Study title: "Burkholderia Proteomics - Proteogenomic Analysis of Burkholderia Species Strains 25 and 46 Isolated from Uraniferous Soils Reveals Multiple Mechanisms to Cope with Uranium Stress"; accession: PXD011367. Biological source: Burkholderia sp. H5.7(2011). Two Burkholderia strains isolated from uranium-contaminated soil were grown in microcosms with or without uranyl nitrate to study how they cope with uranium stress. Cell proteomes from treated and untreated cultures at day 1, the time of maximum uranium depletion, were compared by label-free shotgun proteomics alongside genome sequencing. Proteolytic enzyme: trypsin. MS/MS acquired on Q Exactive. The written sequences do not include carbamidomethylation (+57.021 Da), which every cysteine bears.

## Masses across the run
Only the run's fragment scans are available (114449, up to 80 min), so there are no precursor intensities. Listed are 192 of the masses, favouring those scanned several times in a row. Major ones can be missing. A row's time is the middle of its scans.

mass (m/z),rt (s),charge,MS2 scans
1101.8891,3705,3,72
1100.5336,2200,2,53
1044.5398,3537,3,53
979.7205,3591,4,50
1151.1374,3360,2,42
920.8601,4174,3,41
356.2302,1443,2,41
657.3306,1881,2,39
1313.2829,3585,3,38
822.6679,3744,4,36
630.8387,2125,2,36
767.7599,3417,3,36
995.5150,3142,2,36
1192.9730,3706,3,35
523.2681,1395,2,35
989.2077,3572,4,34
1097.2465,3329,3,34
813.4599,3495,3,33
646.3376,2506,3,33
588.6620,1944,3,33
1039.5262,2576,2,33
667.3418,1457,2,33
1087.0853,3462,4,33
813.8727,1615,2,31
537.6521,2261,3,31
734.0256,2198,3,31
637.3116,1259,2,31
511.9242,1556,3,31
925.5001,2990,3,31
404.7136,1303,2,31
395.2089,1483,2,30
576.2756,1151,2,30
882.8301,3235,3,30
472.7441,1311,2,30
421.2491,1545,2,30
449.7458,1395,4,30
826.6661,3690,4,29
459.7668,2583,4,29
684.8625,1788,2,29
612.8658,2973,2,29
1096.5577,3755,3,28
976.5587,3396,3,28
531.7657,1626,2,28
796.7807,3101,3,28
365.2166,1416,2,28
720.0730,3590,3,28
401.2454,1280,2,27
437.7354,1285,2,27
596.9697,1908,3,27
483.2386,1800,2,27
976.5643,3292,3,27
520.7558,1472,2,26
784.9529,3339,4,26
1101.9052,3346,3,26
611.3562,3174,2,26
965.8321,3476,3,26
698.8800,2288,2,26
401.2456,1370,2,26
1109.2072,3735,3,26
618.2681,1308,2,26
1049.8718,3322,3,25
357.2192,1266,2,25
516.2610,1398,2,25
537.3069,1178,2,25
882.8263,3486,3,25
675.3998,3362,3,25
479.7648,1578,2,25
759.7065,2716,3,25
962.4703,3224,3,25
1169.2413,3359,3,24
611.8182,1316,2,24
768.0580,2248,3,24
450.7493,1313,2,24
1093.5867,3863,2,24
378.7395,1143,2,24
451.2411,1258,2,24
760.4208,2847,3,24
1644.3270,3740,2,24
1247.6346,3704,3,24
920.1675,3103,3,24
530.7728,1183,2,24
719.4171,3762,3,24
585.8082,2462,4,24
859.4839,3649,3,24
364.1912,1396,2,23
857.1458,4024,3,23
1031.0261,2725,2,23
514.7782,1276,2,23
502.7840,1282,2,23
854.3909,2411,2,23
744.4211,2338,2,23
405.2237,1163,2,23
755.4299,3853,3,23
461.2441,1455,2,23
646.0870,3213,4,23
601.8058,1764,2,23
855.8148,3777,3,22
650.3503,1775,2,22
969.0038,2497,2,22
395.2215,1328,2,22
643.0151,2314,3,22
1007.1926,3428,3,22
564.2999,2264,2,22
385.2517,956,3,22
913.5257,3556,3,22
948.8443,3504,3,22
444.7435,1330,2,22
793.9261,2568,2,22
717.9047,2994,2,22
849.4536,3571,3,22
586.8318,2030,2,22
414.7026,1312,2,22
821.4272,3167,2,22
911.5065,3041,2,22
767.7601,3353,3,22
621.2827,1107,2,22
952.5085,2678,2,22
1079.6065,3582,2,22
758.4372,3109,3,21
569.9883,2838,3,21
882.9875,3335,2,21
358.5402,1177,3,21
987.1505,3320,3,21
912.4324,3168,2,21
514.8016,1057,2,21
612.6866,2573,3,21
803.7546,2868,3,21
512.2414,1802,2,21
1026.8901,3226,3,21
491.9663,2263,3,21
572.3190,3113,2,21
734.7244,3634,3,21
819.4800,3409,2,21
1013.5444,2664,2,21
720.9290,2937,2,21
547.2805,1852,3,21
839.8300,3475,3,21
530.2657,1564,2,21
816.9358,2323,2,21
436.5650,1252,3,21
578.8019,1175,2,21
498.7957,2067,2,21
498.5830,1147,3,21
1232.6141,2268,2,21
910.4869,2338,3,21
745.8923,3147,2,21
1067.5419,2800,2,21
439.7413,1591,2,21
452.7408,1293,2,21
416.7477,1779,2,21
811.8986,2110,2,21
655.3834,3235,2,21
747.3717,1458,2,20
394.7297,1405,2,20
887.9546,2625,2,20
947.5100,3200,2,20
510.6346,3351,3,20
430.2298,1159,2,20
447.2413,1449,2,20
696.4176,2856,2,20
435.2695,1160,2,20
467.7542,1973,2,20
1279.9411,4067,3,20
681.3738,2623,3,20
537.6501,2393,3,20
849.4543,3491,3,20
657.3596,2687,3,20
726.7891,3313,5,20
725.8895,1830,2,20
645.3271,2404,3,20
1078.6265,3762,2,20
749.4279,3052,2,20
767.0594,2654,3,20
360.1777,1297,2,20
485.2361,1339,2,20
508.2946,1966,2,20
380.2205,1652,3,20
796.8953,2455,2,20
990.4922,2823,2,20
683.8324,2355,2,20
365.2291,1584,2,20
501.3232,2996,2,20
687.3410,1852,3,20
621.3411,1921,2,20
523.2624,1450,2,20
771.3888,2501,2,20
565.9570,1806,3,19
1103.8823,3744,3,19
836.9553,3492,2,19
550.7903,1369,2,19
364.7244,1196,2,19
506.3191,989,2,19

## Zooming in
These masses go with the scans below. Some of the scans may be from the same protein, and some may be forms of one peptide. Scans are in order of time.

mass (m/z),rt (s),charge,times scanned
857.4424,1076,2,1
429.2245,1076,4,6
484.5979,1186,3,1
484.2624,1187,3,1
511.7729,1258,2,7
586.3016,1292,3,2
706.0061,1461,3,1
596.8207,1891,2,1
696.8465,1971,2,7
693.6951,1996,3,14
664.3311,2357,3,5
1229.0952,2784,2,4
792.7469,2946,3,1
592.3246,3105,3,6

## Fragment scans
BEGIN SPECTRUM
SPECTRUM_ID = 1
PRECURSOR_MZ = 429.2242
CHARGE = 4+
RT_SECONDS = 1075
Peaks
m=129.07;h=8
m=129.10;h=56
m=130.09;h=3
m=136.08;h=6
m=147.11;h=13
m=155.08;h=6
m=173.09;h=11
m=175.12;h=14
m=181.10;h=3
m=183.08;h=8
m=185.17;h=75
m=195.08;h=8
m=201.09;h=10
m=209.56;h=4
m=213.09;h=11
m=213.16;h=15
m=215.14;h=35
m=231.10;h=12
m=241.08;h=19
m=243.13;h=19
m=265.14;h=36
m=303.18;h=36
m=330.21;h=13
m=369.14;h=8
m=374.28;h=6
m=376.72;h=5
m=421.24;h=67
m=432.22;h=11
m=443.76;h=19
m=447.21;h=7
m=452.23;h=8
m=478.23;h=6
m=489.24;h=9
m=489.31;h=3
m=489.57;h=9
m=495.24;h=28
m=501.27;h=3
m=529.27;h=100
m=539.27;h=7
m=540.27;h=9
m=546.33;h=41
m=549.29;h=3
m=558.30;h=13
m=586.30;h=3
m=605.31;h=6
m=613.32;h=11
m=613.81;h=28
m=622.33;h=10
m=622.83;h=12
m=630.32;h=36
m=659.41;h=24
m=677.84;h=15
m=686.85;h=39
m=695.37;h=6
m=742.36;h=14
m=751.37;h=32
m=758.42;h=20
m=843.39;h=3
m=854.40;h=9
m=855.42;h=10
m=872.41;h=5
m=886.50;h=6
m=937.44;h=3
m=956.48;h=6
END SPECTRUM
Best candidate: VLEEQNDKKTPEQR - near certain
Assigned peaks: 175.12 = y1, 185.17 = a2, 213.16 = b2, 215.14 = int LE-28, 243.13 = int LE, 265.14 = y4^2, 303.18 = y2, 432.22 = y3, 443.76 = y7^2, 501.27 = y8^2, 529.27 = y4, 549.29 = y9-18^2, 558.30 = y9^2, 613.32 = y10-18^2, 613.81 = y10-17^2, 622.33 = y10^2, 622.83 = y10^2 iso1, 630.32 = y5, 677.84 = y11-18^2, 686.85 = y11^2, 742.36 = y12-18^2, 751.37 = y12^2, 758.42 = y6, 886.50 = y7, 956.48 = b8

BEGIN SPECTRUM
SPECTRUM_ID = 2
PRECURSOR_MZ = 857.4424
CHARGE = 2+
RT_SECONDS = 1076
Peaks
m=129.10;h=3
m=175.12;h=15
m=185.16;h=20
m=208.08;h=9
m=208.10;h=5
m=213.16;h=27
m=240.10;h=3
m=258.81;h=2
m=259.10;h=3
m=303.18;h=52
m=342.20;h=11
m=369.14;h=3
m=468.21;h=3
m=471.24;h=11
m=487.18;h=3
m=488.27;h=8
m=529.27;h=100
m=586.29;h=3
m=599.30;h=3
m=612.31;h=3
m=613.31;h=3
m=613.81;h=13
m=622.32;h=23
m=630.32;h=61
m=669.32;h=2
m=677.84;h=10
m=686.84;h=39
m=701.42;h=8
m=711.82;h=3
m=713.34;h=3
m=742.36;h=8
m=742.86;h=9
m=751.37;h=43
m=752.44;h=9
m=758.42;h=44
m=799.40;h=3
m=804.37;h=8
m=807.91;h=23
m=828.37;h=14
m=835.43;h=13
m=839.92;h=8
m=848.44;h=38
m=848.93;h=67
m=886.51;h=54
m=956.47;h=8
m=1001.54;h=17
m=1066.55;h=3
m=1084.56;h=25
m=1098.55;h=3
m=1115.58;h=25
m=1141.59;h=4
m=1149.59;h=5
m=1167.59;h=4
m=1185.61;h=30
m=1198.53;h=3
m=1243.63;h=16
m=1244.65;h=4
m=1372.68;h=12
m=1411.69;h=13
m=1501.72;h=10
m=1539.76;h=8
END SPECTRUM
Same neutral mass as scan 1, in a different charge state and at about the same time. Recurring here: that scan's y2, y4, y5, y6, y7, y10^2, y11^2 and y12^2.
Best candidate: VLEEQNDKKTPEQR - near certain
Assigned peaks: 175.12 = y1, 185.16 = a2, 213.16 = b2, 303.18 = y2, 342.20 = b3, 471.24 = b4, 487.18 = int EQND, 529.27 = y4, 599.30 = b5, 612.31 = y5-18, 613.31 = y10-18^2, 613.81 = y10-17^2, 622.32 = y10^2, 630.32 = y5, 677.84 = y11-18^2, 686.84 = y11^2, 713.34 = b6, 742.36 = y12-18^2, 742.86 = y12-17^2, 751.37 = y12^2, 758.42 = y6, 799.40 = y13-17^2, 807.91 = y13^2, 828.37 = b7, 848.44 = parent-18^2, 848.93 = parent-17^2, 886.51 = y7, 956.47 = b8, 1001.54 = y8, 1066.55 = b9-18, 1084.56 = b9, 1098.55 = y9-17, 1115.58 = y9, 1167.59 = b10-18, 1185.61 = b10, 1243.63 = y10, 1372.68 = y11, 1411.69 = b12, 1501.72 = y12, 1539.76 = b13

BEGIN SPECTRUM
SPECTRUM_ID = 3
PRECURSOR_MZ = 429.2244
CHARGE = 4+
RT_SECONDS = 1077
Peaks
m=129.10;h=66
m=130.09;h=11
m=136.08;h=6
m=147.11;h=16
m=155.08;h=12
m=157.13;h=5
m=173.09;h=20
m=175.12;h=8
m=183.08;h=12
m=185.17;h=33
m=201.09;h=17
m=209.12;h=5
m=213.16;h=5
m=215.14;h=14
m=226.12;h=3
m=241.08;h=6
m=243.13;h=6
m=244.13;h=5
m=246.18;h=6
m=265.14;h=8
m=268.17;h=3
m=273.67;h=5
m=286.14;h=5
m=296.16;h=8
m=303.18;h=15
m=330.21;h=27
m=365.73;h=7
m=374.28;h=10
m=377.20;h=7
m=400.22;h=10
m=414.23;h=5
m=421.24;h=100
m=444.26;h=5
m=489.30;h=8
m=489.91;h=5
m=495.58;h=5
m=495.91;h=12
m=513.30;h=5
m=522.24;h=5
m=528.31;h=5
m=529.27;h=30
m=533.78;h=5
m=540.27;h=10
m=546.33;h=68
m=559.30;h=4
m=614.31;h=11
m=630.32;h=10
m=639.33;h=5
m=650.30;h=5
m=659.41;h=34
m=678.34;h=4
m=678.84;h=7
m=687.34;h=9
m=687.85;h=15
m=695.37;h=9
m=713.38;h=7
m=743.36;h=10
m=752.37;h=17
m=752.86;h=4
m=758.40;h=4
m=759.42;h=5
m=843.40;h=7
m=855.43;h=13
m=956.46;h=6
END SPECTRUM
Same precursor as scan 1 and at about the same time. Shared peaks include scan 1's b2, b8, y1, y2, y4, y4^2 and y5.
Best candidate: VLEEQNDKKTPEQR - very likely
Assigned peaks: 175.12 = y1, 185.17 = a2, 213.16 = b2, 265.14 = y4^2, 303.18 = y2, 529.27 = y4, 533.78 = b9-18^2, 630.32 = y5, 678.34 = y11-17^2, 678.84 = y11-17^2 iso1, 956.46 = b8

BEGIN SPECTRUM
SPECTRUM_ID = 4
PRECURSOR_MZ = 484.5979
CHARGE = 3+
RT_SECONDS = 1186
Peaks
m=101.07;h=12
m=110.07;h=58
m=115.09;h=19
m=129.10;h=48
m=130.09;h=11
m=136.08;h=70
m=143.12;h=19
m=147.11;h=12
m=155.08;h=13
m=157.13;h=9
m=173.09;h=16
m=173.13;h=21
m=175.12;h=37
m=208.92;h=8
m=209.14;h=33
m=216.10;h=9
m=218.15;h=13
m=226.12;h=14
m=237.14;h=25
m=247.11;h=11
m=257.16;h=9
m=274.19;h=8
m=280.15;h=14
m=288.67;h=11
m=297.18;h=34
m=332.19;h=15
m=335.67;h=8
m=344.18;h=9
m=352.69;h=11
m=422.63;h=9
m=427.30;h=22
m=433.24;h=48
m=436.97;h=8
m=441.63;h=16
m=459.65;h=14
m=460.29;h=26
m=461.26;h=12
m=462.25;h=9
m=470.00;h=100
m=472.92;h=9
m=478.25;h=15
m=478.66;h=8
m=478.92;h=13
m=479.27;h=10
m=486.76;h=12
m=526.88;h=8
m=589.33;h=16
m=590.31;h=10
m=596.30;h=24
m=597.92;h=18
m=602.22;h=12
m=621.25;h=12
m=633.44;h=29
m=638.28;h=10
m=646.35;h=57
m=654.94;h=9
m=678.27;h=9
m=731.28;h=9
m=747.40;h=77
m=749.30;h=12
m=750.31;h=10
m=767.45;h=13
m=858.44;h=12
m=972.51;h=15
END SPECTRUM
Best candidate: HVKNPQTGESVVR selected as M+1 - near certain
Assigned peaks: 101.07 = imm(Q), 110.07 = imm(H), 175.12 = y1, 209.14 = a2, 237.14 = b2, 257.16 = y2-17, 274.19 = y2, 280.15 = b5-17^2, 288.67 = b5^2, 344.18 = b6-17^2, 352.69 = b6^2, 460.29 = y4, 461.26 = b4-18, 462.25 = b4-17, 479.27 = b4, 486.76 = y9^2, 589.33 = y5, 646.35 = y6, 747.40 = y7, 858.44 = y8-17, 972.51 = y9

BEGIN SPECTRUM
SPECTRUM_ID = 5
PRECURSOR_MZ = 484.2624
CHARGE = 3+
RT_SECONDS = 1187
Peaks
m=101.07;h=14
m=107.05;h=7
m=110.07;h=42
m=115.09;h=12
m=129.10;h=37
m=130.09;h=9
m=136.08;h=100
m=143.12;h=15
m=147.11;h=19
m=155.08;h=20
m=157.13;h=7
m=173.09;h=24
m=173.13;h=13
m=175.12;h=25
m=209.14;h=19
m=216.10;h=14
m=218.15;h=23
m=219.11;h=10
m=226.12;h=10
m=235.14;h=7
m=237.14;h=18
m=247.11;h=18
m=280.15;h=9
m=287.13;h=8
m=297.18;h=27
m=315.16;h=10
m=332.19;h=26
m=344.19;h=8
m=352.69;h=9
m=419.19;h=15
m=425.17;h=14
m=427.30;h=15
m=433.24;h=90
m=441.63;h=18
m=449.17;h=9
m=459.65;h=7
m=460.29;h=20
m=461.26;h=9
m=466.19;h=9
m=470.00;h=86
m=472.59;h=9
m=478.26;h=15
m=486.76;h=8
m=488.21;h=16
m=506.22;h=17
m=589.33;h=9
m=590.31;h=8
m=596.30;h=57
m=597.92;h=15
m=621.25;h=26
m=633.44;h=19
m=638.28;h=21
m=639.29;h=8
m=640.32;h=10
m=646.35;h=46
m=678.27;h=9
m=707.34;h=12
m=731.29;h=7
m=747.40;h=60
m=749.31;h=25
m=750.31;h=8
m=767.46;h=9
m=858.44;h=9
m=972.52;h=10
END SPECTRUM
Best candidate: HVKNPQTGESVVR - near certain
Assigned peaks: 101.07 = imm(Q), 110.07 = imm(H), 175.12 = y1, 209.14 = a2, 237.14 = b2, 280.15 = b5-17^2, 287.13 = int QTG, 315.16 = y6-17^2, 344.19 = b6-17^2, 352.69 = b6^2, 460.29 = y4, 461.26 = b4-18, 478.26 = parent-18^3, 486.76 = y9^2, 589.33 = y5, 646.35 = y6, 747.40 = y7, 858.44 = y8-17, 972.52 = y9

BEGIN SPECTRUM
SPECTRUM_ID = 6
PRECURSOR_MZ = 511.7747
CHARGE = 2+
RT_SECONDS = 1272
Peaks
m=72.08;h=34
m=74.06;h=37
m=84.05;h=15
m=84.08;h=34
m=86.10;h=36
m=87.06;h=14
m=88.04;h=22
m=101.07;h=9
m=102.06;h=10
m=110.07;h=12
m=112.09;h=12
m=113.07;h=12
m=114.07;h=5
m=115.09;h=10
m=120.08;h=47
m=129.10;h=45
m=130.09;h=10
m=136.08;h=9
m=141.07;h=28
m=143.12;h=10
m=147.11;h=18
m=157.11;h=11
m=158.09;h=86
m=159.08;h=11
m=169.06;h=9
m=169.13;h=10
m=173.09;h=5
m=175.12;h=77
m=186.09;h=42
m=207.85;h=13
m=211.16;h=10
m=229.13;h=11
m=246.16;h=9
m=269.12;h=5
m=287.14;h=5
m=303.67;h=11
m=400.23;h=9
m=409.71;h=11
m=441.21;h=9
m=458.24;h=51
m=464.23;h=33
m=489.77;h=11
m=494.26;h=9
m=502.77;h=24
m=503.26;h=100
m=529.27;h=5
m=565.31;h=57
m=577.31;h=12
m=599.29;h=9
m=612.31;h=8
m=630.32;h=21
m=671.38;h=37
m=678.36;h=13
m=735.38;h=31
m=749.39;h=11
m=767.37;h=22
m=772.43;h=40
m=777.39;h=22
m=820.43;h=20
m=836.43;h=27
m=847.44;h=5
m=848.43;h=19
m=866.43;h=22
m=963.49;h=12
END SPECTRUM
Best candidate: RVSDATFAR - near certain
Assigned peaks: 72.08 = imm(V), 74.06 = imm(T), 88.04 = imm(D), 112.09 = imm(R-17), 120.08 = imm(F), 157.11 = y1-18, 158.09 = y1-17, 173.09 = int AT, 175.12 = y1, 229.13 = y2-17, 246.16 = y2, 441.21 = b4-17, 458.24 = b4, 502.77 = parent-18^2, 503.26 = parent-17^2, 529.27 = b5, 565.31 = y5, 612.31 = b6-18, 630.32 = b6, 749.39 = a7, 767.37 = y7, 777.39 = b7, 820.43 = a8, 848.43 = b8, 866.43 = y8

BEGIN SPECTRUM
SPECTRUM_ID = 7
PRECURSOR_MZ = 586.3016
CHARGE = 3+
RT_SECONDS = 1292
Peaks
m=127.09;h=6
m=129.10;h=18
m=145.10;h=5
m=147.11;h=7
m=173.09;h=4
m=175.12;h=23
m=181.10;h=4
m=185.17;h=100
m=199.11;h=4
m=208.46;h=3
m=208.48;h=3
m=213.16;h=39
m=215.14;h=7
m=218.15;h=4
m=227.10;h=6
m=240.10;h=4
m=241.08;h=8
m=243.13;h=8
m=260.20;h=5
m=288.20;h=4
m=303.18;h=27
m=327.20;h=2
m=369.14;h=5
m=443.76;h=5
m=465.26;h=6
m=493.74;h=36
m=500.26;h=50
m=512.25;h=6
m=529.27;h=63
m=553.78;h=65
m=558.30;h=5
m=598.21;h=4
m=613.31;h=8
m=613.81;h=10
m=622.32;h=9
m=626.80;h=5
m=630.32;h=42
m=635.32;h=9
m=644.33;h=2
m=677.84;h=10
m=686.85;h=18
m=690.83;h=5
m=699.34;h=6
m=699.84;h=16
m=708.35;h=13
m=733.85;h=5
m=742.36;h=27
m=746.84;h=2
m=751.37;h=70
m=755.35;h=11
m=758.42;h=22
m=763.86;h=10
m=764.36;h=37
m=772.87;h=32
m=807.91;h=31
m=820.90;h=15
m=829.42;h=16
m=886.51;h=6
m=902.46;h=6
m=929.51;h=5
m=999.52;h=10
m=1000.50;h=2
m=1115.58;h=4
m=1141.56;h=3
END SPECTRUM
Best candidate: no confident match

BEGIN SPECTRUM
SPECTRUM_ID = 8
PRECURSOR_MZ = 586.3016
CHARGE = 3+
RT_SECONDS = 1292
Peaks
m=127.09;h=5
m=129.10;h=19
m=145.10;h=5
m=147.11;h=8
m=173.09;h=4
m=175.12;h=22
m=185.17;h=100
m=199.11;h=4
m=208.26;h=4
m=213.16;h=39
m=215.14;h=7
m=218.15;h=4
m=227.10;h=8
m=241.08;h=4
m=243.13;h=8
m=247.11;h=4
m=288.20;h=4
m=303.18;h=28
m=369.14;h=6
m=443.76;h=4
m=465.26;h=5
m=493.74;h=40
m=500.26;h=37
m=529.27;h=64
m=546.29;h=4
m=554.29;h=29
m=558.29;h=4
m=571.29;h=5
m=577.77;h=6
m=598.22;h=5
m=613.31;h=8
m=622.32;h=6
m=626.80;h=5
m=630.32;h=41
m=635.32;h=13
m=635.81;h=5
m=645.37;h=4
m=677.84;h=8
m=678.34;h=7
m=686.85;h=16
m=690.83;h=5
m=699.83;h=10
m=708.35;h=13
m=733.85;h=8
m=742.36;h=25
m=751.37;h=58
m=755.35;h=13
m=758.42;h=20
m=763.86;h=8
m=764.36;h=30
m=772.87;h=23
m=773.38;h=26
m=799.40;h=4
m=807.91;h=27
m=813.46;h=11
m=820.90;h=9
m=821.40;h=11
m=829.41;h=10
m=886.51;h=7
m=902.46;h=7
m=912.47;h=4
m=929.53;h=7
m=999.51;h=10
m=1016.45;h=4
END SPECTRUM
Best candidate: not identified

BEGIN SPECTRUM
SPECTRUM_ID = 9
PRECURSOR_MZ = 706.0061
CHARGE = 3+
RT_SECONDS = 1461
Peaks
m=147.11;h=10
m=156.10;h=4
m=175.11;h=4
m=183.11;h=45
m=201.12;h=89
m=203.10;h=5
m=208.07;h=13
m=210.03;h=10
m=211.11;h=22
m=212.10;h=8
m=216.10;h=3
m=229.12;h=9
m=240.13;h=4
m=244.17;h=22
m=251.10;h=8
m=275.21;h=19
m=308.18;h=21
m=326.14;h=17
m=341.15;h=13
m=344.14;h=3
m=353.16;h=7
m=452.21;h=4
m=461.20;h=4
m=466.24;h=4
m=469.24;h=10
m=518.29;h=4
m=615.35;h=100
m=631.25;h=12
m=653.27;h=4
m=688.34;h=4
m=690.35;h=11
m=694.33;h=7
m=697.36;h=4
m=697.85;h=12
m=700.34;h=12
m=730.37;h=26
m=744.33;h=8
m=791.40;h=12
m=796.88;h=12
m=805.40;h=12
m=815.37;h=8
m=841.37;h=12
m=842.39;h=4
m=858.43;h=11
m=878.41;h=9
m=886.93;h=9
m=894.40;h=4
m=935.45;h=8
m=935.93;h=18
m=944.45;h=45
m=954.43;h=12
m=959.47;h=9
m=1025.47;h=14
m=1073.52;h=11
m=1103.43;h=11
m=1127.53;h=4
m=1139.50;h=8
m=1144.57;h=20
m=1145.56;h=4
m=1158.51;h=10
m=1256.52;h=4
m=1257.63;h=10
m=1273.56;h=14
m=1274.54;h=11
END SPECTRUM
Best candidate: EVDYTNHLANTQDPNEKK - near certain
Assigned peaks: 147.11 = y1, 201.12 = a2, 211.11 = b2-18, 212.10 = int PN, 216.10 = int TN, 229.12 = b2, 275.21 = y2, 308.18 = y5^2, 326.14 = b3-18, 341.15 = int QDP, 344.14 = b3, 353.16 = int TNH, 466.24 = int TNHL, 469.24 = int PNEK, 518.29 = y4, 615.35 = y5, 697.85 = y12^2, 700.34 = parent-17^3, 730.37 = y6, 796.88 = y14-17^2, 805.40 = y14^2, 858.43 = y7, 878.41 = y15-17^2, 886.93 = y15^2, 935.45 = y16-18^2, 935.93 = y16-17^2, 944.45 = y16^2, 954.43 = b8-18, 959.47 = y8, 1025.47 = b9-18, 1073.52 = y9, 1127.53 = y10-17, 1139.50 = b10-18, 1144.57 = y10, 1257.63 = y11

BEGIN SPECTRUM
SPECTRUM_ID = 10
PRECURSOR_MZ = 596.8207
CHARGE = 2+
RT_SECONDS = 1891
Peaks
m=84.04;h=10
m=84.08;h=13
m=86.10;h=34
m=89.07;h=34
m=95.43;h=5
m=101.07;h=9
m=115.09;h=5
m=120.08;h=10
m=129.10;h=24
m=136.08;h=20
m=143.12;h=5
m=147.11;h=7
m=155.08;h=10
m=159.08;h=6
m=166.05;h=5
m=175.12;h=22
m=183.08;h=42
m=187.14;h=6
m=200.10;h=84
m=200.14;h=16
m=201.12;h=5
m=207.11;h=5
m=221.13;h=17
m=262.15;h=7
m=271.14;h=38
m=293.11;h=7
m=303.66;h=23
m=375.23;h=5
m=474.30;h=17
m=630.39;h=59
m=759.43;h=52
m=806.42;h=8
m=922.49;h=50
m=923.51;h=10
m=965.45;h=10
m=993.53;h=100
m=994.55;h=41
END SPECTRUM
Best candidate: none found

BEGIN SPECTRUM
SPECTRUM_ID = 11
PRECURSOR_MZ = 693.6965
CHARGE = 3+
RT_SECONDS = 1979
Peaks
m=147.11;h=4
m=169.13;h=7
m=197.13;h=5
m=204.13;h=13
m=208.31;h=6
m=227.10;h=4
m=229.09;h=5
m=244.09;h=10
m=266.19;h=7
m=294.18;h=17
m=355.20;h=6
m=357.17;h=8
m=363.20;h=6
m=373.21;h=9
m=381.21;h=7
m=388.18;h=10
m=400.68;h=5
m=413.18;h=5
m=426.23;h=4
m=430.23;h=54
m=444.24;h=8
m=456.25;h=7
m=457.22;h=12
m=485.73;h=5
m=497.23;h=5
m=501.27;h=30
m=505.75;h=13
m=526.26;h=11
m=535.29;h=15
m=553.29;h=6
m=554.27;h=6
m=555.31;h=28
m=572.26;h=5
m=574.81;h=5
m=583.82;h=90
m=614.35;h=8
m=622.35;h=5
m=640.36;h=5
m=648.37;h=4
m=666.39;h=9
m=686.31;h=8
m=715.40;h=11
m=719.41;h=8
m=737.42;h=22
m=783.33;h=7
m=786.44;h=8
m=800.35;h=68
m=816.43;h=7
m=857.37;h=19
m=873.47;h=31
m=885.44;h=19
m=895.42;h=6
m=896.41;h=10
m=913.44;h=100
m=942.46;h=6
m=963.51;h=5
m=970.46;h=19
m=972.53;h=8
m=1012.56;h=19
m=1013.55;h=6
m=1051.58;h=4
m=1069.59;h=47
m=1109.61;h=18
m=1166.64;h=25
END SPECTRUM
Best candidate: no reliable match

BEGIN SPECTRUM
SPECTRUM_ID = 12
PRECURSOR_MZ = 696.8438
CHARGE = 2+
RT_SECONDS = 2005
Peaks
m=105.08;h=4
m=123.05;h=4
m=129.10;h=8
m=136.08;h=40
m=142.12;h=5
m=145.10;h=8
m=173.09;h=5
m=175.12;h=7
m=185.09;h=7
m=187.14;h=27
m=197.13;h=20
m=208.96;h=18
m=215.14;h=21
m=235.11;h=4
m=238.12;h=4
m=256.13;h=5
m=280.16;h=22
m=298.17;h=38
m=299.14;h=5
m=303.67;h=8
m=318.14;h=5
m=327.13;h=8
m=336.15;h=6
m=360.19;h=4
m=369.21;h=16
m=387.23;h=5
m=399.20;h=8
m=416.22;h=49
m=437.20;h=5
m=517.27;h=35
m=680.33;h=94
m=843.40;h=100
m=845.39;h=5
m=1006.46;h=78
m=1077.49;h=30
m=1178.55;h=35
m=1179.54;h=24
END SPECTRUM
Best candidate: LTTAYYYTPSGR - near certain
Assigned peaks: 136.08 = imm(Y), 145.10 = int TA-28, 173.09 = int TA, 175.12 = y1, 185.09 = int PS, 187.14 = a2, 197.13 = b2-18, 215.14 = b2, 235.11 = int AY, 298.17 = b3-18, 299.14 = int YY-28, 318.14 = int TAY-18, 327.13 = int YY, 336.15 = int TAY, 369.21 = b4-18, 387.23 = b4, 399.20 = y4-17, 416.22 = y4, 437.20 = int TTAY, 517.27 = y5, 680.33 = y6, 843.40 = y7, 1006.46 = y8, 1077.49 = y9, 1178.55 = y10

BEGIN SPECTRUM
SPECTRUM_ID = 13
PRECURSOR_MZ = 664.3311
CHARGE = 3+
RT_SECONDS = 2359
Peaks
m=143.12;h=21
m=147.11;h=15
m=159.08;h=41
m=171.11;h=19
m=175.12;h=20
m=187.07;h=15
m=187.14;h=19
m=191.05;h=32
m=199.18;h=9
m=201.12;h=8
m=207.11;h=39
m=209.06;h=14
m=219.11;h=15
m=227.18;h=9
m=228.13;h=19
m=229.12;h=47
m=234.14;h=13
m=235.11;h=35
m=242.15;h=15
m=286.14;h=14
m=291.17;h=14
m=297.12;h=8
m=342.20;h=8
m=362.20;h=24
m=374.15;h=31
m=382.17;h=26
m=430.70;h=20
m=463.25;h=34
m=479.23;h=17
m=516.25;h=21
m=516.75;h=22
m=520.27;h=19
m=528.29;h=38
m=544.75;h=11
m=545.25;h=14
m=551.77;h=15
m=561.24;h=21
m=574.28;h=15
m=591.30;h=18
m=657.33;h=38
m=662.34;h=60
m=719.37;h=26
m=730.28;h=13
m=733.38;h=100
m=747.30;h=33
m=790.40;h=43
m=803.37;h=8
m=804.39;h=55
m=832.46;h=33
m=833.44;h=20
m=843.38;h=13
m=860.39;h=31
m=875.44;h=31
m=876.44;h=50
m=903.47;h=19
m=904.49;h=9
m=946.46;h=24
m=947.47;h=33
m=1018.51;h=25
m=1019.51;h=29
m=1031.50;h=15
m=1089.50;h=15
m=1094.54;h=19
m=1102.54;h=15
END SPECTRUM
Best candidate: no confident match

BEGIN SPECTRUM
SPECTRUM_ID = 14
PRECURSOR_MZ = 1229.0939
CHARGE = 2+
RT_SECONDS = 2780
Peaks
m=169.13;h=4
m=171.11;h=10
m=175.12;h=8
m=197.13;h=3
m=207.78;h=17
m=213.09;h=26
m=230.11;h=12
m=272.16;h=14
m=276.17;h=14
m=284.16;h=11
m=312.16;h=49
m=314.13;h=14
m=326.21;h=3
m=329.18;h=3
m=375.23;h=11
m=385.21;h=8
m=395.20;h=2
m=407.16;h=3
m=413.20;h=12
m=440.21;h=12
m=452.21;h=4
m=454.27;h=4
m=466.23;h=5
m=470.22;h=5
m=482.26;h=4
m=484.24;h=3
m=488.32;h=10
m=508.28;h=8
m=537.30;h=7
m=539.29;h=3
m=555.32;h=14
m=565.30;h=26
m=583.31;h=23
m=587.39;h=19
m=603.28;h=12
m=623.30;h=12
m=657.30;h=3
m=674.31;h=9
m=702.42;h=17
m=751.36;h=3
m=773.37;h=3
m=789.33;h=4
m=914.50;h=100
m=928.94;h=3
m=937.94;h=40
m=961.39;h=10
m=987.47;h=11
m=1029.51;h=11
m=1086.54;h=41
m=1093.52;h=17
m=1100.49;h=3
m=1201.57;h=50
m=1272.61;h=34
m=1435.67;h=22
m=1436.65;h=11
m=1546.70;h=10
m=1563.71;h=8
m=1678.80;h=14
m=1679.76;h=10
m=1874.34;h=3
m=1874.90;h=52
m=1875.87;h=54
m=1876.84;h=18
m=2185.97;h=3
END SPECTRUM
Best candidate: GITPDVPVDQYADGDPDDVLVTR - near certain
Assigned peaks: 169.13 = int VP-28, 171.11 = b2, 175.12 = y1, 197.13 = int VP, 213.09 = int PD, 272.16 = b3, 276.17 = y2, 312.16 = int PDV, 314.13 = int TPD, 375.23 = y3, 407.16 = int DQY, 413.20 = int TPDV, 440.21 = int PVDQ, 466.23 = b5-18, 484.24 = b5, 488.32 = y4, 508.28 = int PDVPV, 555.32 = a6, 565.30 = b6-18, 583.31 = b6, 587.39 = y5, 603.28 = int PVDQY, 623.30 = int PDVPVD, 674.31 = int PVDQYA, 702.42 = y6, 773.37 = y14-18^2, 914.50 = y8, 928.94 = y17-18^2, 937.94 = y17^2, 987.47 = y18^2, 1029.51 = y9, 1086.54 = y10, 1093.52 = y20^2, 1201.57 = y11, 1272.61 = y12, 1435.67 = y13, 1546.70 = y14-17, 1563.71 = y14, 1874.90 = y17

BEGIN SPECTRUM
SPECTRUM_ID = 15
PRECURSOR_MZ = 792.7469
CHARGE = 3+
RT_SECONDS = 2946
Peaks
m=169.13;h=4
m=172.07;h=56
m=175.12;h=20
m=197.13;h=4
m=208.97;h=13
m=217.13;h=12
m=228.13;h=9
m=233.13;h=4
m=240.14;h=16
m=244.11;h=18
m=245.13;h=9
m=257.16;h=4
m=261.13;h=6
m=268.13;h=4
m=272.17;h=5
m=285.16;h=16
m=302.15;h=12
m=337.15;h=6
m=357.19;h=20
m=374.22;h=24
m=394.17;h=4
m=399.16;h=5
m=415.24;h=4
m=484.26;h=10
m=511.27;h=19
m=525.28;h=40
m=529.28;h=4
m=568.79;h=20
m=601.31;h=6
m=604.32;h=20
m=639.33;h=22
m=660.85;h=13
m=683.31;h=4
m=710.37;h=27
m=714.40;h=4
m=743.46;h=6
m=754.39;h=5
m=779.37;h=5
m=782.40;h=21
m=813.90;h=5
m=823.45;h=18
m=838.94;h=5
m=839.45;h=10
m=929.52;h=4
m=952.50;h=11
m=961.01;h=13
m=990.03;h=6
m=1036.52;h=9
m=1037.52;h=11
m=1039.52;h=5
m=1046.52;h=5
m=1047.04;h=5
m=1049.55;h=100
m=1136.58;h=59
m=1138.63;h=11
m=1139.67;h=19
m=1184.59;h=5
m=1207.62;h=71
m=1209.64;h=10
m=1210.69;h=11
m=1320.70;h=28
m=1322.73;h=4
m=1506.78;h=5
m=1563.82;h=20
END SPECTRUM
Best candidate: GNLNGPFLGWIASPELAQHAQR - near certain
Assigned peaks: 172.07 = b2, 175.12 = y1, 217.13 = int PF-28, 228.13 = int NL, 244.11 = int GW, 245.13 = int PF, 257.16 = a3, 268.13 = b3-17, 285.16 = b3, 302.15 = int GPF, 357.19 = y3-17, 374.22 = y3, 415.24 = int GPFL, 511.27 = y4, 525.28 = y9^2, 568.79 = y10^2, 601.31 = int PFLGW, 604.32 = y11^2, 639.33 = y5, 660.85 = y12^2, 683.31 = b7-17, 710.37 = y6, 714.40 = int PFLGWI, 782.40 = y14^2, 823.45 = y7, 838.94 = y15^2, 952.50 = y8, 961.01 = y17^2, 1037.52 = b20^2, 1049.55 = y9, 1136.58 = y10, 1207.62 = y11, 1320.70 = y12, 1506.78 = y13, 1563.82 = y14

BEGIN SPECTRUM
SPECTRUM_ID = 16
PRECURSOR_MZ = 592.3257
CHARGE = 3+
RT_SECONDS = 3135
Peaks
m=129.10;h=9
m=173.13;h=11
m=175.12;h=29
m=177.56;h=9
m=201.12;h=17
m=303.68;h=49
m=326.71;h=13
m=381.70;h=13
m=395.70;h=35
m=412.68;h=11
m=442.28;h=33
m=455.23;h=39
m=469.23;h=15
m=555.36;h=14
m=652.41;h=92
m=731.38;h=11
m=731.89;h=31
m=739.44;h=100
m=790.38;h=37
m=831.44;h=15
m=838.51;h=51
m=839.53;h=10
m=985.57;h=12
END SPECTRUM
Best candidate: unknown

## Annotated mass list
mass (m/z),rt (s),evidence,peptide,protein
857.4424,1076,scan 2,VLEEQNDKKTPEQR,Peptidase S41 (A0AAU8UZ78)
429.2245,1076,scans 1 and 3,VLEEQNDKKTPEQR,Peptidase S41 (A0AAU8UZ78)
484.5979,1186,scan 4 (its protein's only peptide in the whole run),HVKNPQTGESVVR selected as M+1,Type 1 glutamine amidotransferase domain-containing protein (A0ABM6P2V8) (rests on one peptide)
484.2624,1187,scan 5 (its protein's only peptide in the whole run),HVKNPQTGESVVR,Type 1 glutamine amidotransferase domain-containing protein (A0ABM6P2V8) (rests on one peptide)
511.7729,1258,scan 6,RVSDATFAR,4-carboxymuconolactone decarboxylase (A0AB73G8Z7)
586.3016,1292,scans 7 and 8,unknown,-
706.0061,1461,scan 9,EVDYTNHLANTQDPNEKK,Peptidase S41 (A0AAU8UZ78)
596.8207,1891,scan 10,unknown,-
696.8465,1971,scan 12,LTTAYYYTPSGR,Peptidase S41 (A0AAU8UZ78)
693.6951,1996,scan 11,unknown,-
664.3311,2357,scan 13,unknown,-
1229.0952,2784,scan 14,GITPDVPVDQYADGDPDDVLVTR,Peptidase S41 (A0AAU8UZ78)
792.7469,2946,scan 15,GNLNGPFLGWIASPELAQHAQR,4-carboxymuconolactone decarboxylase (A0AB73G8Z7)
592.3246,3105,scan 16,unknown,-

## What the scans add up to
- Scans 1, 2, 3, 9, 12 and 14: 4 peptides of Peptidase S41 (WK67_18715, A0AAU8UZ78, Burkholderia ubonensis). These scans cover residues 357-368, 374-414 and 429-442 of its 509 residues.
- Scans 6 and 15: 2 peptides of 4-carboxymuconolactone decarboxylase (WJ53_26665, A0AB73G8Z7, Burkholderia ubonensis). These scans cover residues 30-51 and 132-140 of its 184 residues.